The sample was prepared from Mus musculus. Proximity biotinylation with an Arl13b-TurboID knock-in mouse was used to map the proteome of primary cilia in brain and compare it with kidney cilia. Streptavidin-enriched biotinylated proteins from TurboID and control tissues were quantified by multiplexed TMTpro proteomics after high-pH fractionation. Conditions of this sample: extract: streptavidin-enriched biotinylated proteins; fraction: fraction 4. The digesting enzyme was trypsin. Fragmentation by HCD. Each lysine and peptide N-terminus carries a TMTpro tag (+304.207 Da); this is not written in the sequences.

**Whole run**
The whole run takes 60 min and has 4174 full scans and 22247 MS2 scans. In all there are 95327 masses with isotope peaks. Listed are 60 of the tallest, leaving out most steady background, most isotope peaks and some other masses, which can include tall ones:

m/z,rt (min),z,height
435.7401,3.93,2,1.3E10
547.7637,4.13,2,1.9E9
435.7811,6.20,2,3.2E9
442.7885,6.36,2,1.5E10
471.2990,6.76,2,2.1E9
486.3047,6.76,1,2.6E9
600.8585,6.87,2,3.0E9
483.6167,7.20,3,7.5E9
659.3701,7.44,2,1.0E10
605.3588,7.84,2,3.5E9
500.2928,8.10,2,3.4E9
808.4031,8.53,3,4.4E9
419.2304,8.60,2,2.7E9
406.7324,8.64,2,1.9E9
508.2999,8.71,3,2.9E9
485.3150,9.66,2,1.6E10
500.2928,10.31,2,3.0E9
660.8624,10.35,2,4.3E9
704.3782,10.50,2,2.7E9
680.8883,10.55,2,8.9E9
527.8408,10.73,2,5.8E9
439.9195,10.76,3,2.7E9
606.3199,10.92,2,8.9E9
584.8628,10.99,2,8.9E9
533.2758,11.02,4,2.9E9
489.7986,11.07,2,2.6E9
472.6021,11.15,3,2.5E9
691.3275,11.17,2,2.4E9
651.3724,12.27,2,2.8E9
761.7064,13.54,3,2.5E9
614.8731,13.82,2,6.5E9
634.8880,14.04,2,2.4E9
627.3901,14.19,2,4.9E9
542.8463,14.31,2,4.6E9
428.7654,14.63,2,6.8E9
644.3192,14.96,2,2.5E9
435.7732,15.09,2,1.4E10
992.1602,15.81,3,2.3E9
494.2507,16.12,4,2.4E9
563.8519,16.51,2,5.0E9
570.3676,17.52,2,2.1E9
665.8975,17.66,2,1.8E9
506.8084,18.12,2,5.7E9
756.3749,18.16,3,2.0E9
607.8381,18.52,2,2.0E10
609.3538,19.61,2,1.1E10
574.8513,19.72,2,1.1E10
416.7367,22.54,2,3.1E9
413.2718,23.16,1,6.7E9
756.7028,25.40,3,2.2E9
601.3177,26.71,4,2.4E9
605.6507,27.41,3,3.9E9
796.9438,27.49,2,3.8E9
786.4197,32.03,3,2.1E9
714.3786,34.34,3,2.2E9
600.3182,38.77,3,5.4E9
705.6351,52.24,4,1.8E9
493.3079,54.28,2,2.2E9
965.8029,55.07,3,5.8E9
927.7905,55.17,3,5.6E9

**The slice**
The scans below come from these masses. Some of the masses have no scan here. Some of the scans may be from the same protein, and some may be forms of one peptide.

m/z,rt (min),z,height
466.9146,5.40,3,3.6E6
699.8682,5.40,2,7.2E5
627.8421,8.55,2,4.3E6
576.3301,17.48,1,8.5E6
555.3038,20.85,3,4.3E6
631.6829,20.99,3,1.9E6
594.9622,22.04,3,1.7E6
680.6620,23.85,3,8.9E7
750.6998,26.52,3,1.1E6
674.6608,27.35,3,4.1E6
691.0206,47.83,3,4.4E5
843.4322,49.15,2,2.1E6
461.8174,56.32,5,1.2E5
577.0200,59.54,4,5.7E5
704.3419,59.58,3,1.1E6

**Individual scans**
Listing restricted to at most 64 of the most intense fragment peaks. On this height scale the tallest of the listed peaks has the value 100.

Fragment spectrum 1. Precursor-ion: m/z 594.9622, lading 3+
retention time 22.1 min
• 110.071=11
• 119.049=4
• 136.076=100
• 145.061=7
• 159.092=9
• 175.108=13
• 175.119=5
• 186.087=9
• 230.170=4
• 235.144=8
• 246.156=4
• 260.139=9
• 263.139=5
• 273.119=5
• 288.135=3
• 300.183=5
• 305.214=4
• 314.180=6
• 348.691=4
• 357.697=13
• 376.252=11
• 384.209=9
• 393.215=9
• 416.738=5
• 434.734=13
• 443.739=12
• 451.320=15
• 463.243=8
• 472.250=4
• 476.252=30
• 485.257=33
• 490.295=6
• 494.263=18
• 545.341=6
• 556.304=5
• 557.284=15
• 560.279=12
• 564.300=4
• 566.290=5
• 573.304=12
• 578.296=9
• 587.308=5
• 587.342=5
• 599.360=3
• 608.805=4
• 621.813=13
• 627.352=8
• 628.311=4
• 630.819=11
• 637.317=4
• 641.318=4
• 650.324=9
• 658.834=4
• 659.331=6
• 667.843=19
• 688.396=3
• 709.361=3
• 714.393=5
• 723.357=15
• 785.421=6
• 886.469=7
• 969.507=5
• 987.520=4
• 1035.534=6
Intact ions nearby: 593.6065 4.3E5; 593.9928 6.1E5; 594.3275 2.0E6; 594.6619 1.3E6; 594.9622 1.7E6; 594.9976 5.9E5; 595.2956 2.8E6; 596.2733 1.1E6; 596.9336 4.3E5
Interpreted peaks:
175.108	y2 +VG
490.295	b2 +NA
627.352	b3 +H
314.180	b3^2
357.697	b4^2 +S
785.421	b5 +A
393.215	b5^2
886.469	b6 +T
443.739	b6^2
987.520	b7 +T
494.263	b7^2
587.308	b8^2 +W
630.819	b9^2 +S
659.331	b10^2 +G
723.357	b11^2 +Q
348.691	b4-H2O^2
384.209	b5-H2O^2
434.734	b6-H2O^2
969.507	b7-H2O
485.257	b7-H2O^2
578.296	b8-H2O^2
621.813	b9-H2O^2
650.324	b10-H2O^2
599.360	a3
145.061	internal SG
186.087	internal GQ
235.144	internal YV-CO
260.139	internal TW-CO
263.139	internal YV
273.119	internal SGQ
288.135	internal TW
110.071	Imm-H
136.076	Imm-Y
159.092	Imm-W
305.214	cleaved tag
Leading candidate: NAHSATTWSGQYVG
Conf.: near certain, 98%
Protein: Streptavidin (P22629, Streptomyces avidinii), a common contaminant

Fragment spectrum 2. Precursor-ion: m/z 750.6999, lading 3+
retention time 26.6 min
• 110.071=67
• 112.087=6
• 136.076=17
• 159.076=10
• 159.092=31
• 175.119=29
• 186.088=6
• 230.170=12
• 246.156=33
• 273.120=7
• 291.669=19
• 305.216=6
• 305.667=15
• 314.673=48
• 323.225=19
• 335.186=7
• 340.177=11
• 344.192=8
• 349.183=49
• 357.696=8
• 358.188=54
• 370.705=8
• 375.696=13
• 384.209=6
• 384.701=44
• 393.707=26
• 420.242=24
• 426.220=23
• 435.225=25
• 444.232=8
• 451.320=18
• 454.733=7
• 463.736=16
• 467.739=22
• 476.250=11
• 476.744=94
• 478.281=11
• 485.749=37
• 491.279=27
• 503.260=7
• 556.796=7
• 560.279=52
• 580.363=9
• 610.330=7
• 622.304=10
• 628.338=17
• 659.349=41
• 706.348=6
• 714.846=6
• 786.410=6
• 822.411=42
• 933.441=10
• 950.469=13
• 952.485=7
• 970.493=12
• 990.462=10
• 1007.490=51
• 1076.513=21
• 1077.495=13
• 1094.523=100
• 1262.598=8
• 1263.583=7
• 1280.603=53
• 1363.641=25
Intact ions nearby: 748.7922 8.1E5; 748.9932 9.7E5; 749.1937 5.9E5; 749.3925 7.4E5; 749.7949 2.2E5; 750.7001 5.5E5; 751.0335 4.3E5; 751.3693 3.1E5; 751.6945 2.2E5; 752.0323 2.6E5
Interpreted peaks:
175.119	y1 +R
246.156	y2 +A
503.260	y5 +GAE
560.279	y6 +G
659.349	y7 +V
822.411	y8 +Y
950.469	y9 +Q
1007.490	y10 +G
1094.523	y11 +S
1280.603	y12 +W
610.330	b3 +N(-nh3)AH
305.667	b3^2
349.183	b4^2 +S
384.701	b5^2 +A
435.225	b6^2 +T
970.493	b7 +T
485.749	b7^2
622.304	b9^2 +WS
714.846	b11^2 +GQ
933.441	y9-NH3
990.462	y10-NH3
1076.513	y11-H2O
1077.495	y11-NH3
1262.598	y12-H2O
1263.583	y12-NH3
1363.641	y13-H2O
340.177	b4-H2O^2
375.696	b5-H2O^2
426.220	b6-H2O^2
952.485	b7-H2O
476.744	b7-H2O^2
159.076	internal SA
186.088	internal GQ
273.120	internal SGQ
110.071	Imm-H
112.087	Imm-R-NH3
136.076	Imm-Y
159.092	Imm-W
305.216	cleaved tag
Leading candidate: N(-nh3)AHSATTWSGQYVGGAEAR
Conf.: likely, 70%
Also possible: other (long shot, 30%)
Protein: Streptavidin (P22629, Streptomyces avidinii), a common contaminant, if the peptide is right

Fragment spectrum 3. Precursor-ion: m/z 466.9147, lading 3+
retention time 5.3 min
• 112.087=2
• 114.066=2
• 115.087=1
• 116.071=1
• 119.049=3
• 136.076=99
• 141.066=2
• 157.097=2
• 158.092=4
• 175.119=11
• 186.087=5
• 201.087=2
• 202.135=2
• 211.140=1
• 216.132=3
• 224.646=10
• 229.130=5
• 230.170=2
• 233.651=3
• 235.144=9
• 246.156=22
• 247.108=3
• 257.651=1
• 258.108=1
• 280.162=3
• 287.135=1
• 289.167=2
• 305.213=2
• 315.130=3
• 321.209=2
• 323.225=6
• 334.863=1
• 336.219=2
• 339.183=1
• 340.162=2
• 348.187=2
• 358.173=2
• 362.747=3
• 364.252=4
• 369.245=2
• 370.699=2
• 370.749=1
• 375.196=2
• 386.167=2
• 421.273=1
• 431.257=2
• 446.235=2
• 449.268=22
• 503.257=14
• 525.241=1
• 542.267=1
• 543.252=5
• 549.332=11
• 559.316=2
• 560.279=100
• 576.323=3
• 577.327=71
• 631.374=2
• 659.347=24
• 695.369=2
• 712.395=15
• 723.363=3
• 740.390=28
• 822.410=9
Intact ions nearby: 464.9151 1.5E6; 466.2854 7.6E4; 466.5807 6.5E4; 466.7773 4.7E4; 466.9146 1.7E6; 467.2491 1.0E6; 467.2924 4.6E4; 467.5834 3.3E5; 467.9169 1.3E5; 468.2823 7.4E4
Interpreted peaks:
175.119	y1 +R
246.156	y2 +A
375.196	y3 +E
446.235	y4 +A
503.257	y5 +G
560.279	y6 +G
659.347	y7 +V
822.410	y8 +Y
449.268	b2 +SG
577.327	b3 +Q
740.390	b4 +Y
158.092	y1-NH3
229.130	y2-NH3
358.173	y3-NH3
542.267	y6-H2O
543.252	y6-NH3
431.257	b2-H2O
559.316	b3-H2O
723.363	b4-NH3
364.252	a1
421.273	a2
549.332	a3
712.395	a4
157.097	internal VG
186.087	internal GQ
201.087	internal AE
258.108	internal GAE
315.130	internal GGAE
112.087	Imm-R-NH3
136.076	Imm-Y
305.213	cleaved tag
Leading candidate: SGQYVGGAEAR
Conf.: near certain, 99%
Protein: Streptavidin (P22629, Streptomyces avidinii), a common contaminant

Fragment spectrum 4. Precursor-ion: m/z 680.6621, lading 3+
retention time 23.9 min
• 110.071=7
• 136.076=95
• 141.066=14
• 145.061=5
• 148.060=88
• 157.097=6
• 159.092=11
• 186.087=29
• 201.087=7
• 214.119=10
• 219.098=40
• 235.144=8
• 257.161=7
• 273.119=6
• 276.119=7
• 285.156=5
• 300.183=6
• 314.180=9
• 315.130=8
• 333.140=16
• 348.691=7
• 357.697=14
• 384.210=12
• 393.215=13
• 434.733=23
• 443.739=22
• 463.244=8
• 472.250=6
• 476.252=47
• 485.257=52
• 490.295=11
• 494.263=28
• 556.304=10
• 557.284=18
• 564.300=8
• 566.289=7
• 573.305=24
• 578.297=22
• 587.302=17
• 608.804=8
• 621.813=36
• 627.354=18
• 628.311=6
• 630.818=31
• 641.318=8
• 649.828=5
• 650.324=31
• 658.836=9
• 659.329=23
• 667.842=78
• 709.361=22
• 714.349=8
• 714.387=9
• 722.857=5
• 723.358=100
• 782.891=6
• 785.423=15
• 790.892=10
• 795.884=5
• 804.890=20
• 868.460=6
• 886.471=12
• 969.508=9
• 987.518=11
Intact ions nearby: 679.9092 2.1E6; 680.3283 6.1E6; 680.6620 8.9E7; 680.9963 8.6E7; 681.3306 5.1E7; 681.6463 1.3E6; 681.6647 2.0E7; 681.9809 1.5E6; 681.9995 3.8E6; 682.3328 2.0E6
Against scan 1, the neutral mass is about 257.10 Da heavier. The peaks in common include that scan's b6, b6^2, b7, b7^2, b8^2, b9^2, b10^2 and b11^2.
Interpreted peaks:
148.060	y1 +E
219.098	y2 +A
276.119	y3 +G
333.140	y4 +G
490.295	b2 +NA
627.354	b3 +H
314.180	b3^2
714.387	b4 +S
357.697	b4^2
785.423	b5 +A
393.215	b5^2
886.471	b6 +T
443.739	b6^2
987.518	b7 +T
494.263	b7^2
587.302	b8^2 +W
630.818	b9^2 +S
659.329	b10^2 +G
723.358	b11^2 +Q
804.890	b12^2 +Y
201.087	y2-H2O
315.130	y4-H2O
348.691	b4-H2O^2
384.210	b5-H2O^2
868.460	b6-H2O
434.733	b6-H2O^2
969.508	b7-H2O
485.257	b7-H2O^2
578.297	b8-H2O^2
621.813	b9-H2O^2
650.324	b10-H2O^2
714.349	b11-H2O^2
795.884	b12-H2O^2
145.061	internal SG
157.097	internal VG
186.087	internal GQ
214.119	internal VGG
273.119	internal SGQ
285.156	internal VGGA
110.071	Imm-H
136.076	Imm-Y
159.092	Imm-W
Leading candidate: NAHSATTWSGQYVGGAE
Conf.: near certain, 99%
Protein: Streptavidin (P22629, Streptomyces avidinii), a common contaminant

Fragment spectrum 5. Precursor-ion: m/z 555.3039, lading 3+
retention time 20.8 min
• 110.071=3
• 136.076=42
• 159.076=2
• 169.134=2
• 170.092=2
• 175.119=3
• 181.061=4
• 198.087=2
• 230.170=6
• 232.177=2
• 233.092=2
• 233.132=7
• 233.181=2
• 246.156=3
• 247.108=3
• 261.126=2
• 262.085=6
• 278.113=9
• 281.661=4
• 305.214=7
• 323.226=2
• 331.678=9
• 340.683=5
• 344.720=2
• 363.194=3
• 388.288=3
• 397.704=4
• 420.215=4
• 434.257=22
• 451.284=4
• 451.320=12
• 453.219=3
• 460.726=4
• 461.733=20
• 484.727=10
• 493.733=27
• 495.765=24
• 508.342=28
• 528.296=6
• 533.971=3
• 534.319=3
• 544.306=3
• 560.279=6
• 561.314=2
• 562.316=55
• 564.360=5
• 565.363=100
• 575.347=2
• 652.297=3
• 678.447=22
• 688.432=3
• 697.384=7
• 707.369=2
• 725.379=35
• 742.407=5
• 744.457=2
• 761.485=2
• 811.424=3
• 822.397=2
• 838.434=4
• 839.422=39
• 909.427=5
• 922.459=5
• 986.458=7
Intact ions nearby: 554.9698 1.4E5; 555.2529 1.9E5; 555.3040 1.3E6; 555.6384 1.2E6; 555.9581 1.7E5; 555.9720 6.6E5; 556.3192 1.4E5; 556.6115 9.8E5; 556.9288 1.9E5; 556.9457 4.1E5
Interpreted peaks:
451.320	y1 +K
508.342	y2 +G
565.363	y3 +G
678.447	y4 +L
434.257	b1 +E
562.316	b2 +Q
725.379	b3 +Y
839.422	b4 +N
986.458	b5 +M(ox)
761.485	y5-CH4SO
544.306	b2-H2O
707.369	b3-H2O
822.397	b4-NH3
922.459	b5-CH4SO
534.319	a2
697.384	a3
811.424	a4
533.971	precursor-CH4SO^3
233.132	internal M(ox)L-CO
261.126	internal M(ox)L
262.085	internal NM(ox)
278.113	internal YN
136.076	Imm-Y
305.214	cleaved tag
Leading candidate: EQYNM(ox)LGGK
Conf.: near certain, 99%
Protein: Desmoglein-1 (DSG1, Q02413, Homo sapiens), a common contaminant

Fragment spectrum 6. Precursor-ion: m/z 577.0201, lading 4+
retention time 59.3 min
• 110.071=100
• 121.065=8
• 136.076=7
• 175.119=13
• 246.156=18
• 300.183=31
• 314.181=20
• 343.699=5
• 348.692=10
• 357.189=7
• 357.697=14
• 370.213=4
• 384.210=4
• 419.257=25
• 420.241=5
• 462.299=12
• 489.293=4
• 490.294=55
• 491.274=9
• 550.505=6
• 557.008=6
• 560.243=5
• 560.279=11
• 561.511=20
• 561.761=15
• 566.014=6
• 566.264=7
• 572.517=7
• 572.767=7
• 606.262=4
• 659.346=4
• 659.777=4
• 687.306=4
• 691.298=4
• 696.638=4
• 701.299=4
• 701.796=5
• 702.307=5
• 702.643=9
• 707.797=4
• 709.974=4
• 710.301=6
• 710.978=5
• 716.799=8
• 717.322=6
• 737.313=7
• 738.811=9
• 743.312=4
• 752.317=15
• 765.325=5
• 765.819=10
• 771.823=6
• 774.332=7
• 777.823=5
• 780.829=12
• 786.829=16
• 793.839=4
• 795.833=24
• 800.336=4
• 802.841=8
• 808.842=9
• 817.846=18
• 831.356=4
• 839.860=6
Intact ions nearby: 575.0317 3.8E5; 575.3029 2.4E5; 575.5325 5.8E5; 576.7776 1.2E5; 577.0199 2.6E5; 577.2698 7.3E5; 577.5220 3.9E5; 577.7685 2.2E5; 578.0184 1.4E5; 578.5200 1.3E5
Interpreted peaks: none made
Leading candidate: unidentified

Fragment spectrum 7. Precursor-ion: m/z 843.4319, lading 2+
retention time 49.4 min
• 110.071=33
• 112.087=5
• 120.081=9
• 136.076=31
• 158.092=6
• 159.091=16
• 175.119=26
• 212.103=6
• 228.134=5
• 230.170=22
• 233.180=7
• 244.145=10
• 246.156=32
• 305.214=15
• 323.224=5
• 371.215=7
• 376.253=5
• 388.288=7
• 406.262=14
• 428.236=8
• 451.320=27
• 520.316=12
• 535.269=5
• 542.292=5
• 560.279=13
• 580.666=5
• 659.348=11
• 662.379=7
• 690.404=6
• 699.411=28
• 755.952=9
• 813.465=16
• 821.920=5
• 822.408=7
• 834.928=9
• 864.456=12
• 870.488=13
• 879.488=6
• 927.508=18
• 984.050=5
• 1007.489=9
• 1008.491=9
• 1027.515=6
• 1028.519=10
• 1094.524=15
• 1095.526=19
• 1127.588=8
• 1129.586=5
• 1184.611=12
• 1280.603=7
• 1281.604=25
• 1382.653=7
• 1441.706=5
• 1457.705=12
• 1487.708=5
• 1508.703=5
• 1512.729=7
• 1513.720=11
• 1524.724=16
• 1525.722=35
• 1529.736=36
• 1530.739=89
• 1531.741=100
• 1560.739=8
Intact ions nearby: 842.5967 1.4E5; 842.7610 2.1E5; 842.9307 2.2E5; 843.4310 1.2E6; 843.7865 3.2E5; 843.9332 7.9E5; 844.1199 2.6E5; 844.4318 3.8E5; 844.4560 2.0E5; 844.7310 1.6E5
Against scan 3, this peptide measures about 287.13 Da heavier. The peaks in common include scan 3's y1, y2, y6, y7 and y8. Shifted by that mass: that scan's b3 to 864.456 (b5 here), b4 to 1027.515 (b6 here).
Interpreted peaks:
175.119	y1 +R
246.156	y2 +A
560.279	y6
659.348	y7 +V
822.408	y8 +Y
1007.489	y10 +GQ
1094.524	y11 +S
1280.603	y12 +W
406.262	b1 +T
864.456	b5
1027.515	b6 +Y
158.092	y1-NH3
112.087	Imm-R-NH3
136.076	Imm-Y
159.091	Imm-W
305.214	cleaved tag
1008.491	y10 13C
1095.526	y11 13C
Leading candidate: TWSGQYVGGAEAR
Conf.: near certain, 99%
Protein: Streptavidin (P22629, Streptomyces avidinii), a common contaminant

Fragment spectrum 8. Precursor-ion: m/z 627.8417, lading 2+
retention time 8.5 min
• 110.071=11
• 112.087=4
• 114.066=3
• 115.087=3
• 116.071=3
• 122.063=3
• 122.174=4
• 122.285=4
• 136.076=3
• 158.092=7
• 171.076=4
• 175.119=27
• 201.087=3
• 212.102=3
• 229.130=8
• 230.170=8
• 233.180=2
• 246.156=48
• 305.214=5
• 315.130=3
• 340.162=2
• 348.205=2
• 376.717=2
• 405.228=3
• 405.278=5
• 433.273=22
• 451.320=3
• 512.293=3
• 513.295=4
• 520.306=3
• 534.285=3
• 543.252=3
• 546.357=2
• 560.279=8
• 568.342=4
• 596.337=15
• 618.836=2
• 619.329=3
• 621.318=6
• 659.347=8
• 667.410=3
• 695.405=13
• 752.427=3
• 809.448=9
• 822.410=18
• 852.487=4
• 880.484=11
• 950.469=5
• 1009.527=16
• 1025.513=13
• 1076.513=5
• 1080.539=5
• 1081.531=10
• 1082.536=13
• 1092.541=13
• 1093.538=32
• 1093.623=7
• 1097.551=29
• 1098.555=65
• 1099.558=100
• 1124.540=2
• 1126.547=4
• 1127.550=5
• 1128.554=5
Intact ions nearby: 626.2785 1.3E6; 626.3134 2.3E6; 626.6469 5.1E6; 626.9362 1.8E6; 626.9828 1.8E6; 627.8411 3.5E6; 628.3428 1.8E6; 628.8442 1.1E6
Compared with scan 3, the neutral mass is about 144.05 Da lighter. The peaks in common include that scan's y1, y2, y6, y7 and y8. Moved by the same mass: scan 3's b3 to 433.273 (b1 here), b4 to 596.337 (b2 here).
Interpreted peaks:
175.119	y1 +R
246.156	y2 +A
560.279	y6
659.347	y7 +V
822.410	y8 +Y
433.273	b1 +Q
596.337	b2 +Y
695.405	b3 +V
752.427	b4 +G
809.448	b5 +G
880.484	b6 +A
1009.527	b7 +E
158.092	y1-NH3
229.130	y2-NH3
543.252	y6-NH3
405.278	a1
568.342	a2
667.410	a3
852.487	a6
618.836	precursor-H2O^2
619.329	precursor-NH3^2
315.130	internal GGAE
112.087	Imm-R-NH3
136.076	Imm-Y
305.214	cleaved tag
Leading candidate: QYVGGAEAR
Conf.: near certain, 99%
Protein: Streptavidin (P22629, Streptomyces avidinii), a common contaminant

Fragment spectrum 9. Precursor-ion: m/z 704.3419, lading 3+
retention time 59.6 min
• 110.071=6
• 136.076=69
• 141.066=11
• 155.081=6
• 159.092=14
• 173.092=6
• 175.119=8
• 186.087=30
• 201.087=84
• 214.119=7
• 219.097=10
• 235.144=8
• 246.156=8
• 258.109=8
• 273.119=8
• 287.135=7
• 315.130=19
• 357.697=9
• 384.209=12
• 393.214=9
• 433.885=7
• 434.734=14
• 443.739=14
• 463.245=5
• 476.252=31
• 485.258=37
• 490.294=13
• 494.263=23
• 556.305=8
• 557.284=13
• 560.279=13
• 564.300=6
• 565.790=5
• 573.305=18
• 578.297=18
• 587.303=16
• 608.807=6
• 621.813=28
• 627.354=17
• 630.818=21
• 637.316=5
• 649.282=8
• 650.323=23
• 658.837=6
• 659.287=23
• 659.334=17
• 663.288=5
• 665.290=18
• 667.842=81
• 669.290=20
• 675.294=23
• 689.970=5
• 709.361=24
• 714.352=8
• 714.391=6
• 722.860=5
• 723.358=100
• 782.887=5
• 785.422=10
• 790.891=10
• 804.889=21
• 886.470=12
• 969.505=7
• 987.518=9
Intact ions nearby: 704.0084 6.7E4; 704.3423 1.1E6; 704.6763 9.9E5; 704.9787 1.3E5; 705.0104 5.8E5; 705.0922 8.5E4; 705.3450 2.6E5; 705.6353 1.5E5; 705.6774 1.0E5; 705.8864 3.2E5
Against scan 4, this peptide measures about 71.04 Da heavier. The peaks in common include that scan's b6^2, b7, b7^2, b8^2, b9^2, b10^2, b11^2 and b12^2. Moved by the same mass: that scan's y1 to 219.097 (y2 here).
Interpreted peaks:
219.097	y2 +EA
490.294	b2 +NA
627.354	b3 +H
714.391	b4 +S
357.697	b4^2
785.422	b5 +A
393.214	b5^2
886.470	b6 +T
443.739	b6^2
987.518	b7 +T
494.263	b7^2
587.303	b8^2 +W
630.818	b9^2 +S
659.334	b10^2 +G
723.358	b11^2 +Q
804.889	b12^2 +Y
201.087	y2-H2O
384.209	b5-H2O^2
434.734	b6-H2O^2
969.505	b7-H2O
485.258	b7-H2O^2
578.297	b8-H2O^2
621.813	b9-H2O^2
650.323	b10-H2O^2
714.352	b11-H2O^2
155.081	internal AT-H2O
173.092	internal AT
186.087	internal GQ
214.119	internal VGG
258.109	internal GAE
273.119	internal SGQ
315.130	internal GGAE
110.071	Imm-H
136.076	Imm-Y
159.092	Imm-W
Leading candidate: NAHSATTWSGQYVGGAEA
Conf.: near certain, 99%
Protein: Streptavidin (P22629, Streptomyces avidinii), a common contaminant

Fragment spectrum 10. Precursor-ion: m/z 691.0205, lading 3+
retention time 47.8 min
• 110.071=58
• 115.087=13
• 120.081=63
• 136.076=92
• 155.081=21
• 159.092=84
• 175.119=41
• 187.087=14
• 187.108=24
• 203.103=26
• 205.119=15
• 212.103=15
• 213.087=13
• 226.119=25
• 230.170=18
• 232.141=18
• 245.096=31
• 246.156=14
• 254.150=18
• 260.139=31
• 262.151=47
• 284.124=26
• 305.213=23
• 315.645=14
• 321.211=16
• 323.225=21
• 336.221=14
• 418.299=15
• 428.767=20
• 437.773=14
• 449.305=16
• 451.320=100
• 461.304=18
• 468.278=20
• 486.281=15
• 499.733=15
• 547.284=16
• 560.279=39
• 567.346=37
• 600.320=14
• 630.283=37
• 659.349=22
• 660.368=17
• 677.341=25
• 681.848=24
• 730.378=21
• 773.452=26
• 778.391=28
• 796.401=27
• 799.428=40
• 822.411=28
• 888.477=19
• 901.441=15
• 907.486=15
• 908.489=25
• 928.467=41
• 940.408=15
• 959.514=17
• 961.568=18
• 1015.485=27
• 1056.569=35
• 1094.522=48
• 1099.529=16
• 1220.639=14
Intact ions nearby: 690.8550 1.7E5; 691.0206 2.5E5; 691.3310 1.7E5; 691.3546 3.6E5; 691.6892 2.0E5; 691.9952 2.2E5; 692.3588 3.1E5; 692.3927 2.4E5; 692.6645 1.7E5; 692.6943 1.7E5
Interpreted peaks:
175.119	y1 +R
262.151	y2 +S
547.284	y5 +AVD
660.368	y6 +L
773.452	y7 +L
888.477	y8 +D
959.514	y9 +A
1056.569	y10 +P
468.278	b1 +Y
567.346	b2 +V
730.378	b3 +M(diox)
901.441	b5 +GN
1015.485	b6 +N
1094.522	b7-H2O
284.124	internal PAD
136.076	Imm-Y
305.213	cleaved tag
Leading candidate: YVM(diox)GNNPADLLAVDSR
Conf.: very likely, 90%
Protein: Desmoglein-1 (DSG1, Q02413, Homo sapiens), a common contaminant

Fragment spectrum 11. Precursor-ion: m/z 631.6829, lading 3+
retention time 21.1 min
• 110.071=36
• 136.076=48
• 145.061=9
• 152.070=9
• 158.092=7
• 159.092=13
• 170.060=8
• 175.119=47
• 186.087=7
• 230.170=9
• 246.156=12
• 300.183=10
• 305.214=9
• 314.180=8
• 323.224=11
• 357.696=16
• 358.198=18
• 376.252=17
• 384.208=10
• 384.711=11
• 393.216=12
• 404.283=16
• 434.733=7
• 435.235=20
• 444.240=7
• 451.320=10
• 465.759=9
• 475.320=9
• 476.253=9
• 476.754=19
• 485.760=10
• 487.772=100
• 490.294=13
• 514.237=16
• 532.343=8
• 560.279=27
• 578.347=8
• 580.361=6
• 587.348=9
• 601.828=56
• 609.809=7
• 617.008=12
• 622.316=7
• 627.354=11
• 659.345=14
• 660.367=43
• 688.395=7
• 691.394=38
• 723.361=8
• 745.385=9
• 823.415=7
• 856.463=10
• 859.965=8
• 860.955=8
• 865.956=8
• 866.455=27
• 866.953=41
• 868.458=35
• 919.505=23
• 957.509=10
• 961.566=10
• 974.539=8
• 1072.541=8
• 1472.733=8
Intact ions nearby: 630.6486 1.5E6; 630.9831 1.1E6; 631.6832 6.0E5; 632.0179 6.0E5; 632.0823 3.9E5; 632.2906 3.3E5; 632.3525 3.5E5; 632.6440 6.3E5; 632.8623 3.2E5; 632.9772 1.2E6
Interpreted peaks:
175.119	y1 +R
660.367	y6
974.539	y9 +TGR
487.772	y9^2
601.828	y11^2 +LD
659.345	y12^2 +D
745.385	y14^2 +AT
404.283	b1 +V
475.320	b2 +A
691.394	b4 +TD
919.505	b6 +LD
859.965	b14^2
158.092	y1-NH3
856.463	y8-NH3
957.509	y9-NH3
1072.541	y10-NH3
1472.733	y14-NH3
305.214	cleaved tag
Leading candidate: VATDLDTGRPSTTVR
Conf.: near certain, 99%
Protein: Desmoglein-1 (DSG1, Q02413, Homo sapiens), a common contaminant

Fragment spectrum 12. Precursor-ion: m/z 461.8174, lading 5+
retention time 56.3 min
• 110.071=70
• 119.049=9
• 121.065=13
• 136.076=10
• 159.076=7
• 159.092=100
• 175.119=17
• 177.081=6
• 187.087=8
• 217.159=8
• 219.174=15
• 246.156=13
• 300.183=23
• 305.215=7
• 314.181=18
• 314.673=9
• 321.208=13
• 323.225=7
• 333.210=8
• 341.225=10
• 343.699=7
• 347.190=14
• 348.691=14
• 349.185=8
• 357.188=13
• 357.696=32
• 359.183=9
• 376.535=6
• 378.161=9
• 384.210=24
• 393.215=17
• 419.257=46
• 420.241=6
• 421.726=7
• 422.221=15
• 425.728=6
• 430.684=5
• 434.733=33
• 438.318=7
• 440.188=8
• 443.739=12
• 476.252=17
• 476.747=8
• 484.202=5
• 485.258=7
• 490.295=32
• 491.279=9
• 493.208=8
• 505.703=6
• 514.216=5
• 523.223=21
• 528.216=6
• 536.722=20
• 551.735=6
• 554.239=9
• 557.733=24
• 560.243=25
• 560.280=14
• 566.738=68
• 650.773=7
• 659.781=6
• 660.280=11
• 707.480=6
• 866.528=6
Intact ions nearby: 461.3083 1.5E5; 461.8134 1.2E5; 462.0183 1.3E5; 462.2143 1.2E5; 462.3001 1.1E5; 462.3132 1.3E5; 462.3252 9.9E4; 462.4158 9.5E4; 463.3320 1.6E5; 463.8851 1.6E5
Compared with scan 9, this peptide measures about 194.05 Da heavier. Shared peaks include that scan's b2, b4^2, b5^2 and b6^2.
Interpreted peaks:
175.119	y1 +R
246.156	y2 +A
430.684	y8^2
523.223	y10^2 +GQ
566.738	y11^2 +S
659.781	y12^2 +W
419.257	b1 +N
490.295	b2 +A
314.181	b3^2 +H
357.696	b4^2 +S
393.215	b5^2 +A
443.739	b6^2 +T
514.216	y10-H2O^2
557.733	y11-H2O^2
650.773	y12-H2O^2
348.691	b4-H2O^2
349.185	b4-NH3^2
384.210	b5-H2O^2
434.733	b6-H2O^2
485.258	b7-H2O^2
159.076	internal SA
110.071	Imm-H
136.076	Imm-Y
159.092	Imm-W
305.215	cleaved tag
Leading candidate: NAHSATTWSGQYVGGAEAR, carrying a calcium ion in place of two protons (+37.947 Da) at an undetermined site
Conf.: very likely, 90%
Protein: Streptavidin (P22629, Streptomyces avidinii), a common contaminant

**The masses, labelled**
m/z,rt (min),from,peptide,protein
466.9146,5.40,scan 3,SGQYVGGAEAR,"Streptavidin (P22629) of Streptomyces avidinii, a contaminant"
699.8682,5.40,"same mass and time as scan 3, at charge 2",SGQYVGGAEAR,"Streptavidin (P22629) of Streptomyces avidinii, a contaminant"
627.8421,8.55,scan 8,QYVGGAEAR,"Streptavidin (P22629) of Streptomyces avidinii, a contaminant"
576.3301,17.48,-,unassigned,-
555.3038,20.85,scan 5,EQYNM(ox)LGGK,"DSG1 of Homo sapiens, a contaminant"
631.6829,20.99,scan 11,VATDLDTGRPSTTVR,"DSG1 of Homo sapiens, a contaminant"
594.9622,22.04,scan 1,NAHSATTWSGQYVG,"Streptavidin (P22629) of Streptomyces avidinii, a contaminant"
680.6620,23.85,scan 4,NAHSATTWSGQYVGGAE,"Streptavidin (P22629) of Streptomyces avidinii, a contaminant"
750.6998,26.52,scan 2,N(-nh3)AHSATTWSGQYVGGAEAR (uncertain),"Streptavidin (P22629) of Streptomyces avidinii, a contaminant, if the peptide is right"
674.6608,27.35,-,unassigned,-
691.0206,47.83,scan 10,YVM(diox)GNNPADLLAVDSR,"DSG1 of Homo sapiens, a contaminant"
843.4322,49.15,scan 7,TWSGQYVGGAEAR,"Streptavidin (P22629) of Streptomyces avidinii, a contaminant"
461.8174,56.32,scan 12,"NAHSATTWSGQYVGGAEAR plus a calcium ion in place of two protons (+37.947 Da), site not determined","Streptavidin (P22629) of Streptomyces avidinii, a contaminant"
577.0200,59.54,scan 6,unassigned,-
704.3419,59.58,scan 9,NAHSATTWSGQYVGGAEA,"Streptavidin (P22629) of Streptomyces avidinii, a contaminant"

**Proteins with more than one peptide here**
- Scans 1, 3, 4, 7, 8, 9 and 12: 7 peptides of Streptavidin (P22629, Streptomyces avidinii), a common contaminant. These scans cover residues 109-127 of its 183 residues. Scan 2 may belong here too.
- Scans 5, 10 and 11: 3 peptides of Desmoglein-1 (DSG1, Q02413, Homo sapiens), a common contaminant. These scans cover residues 408-438 and 451-459 of its 1049 residues.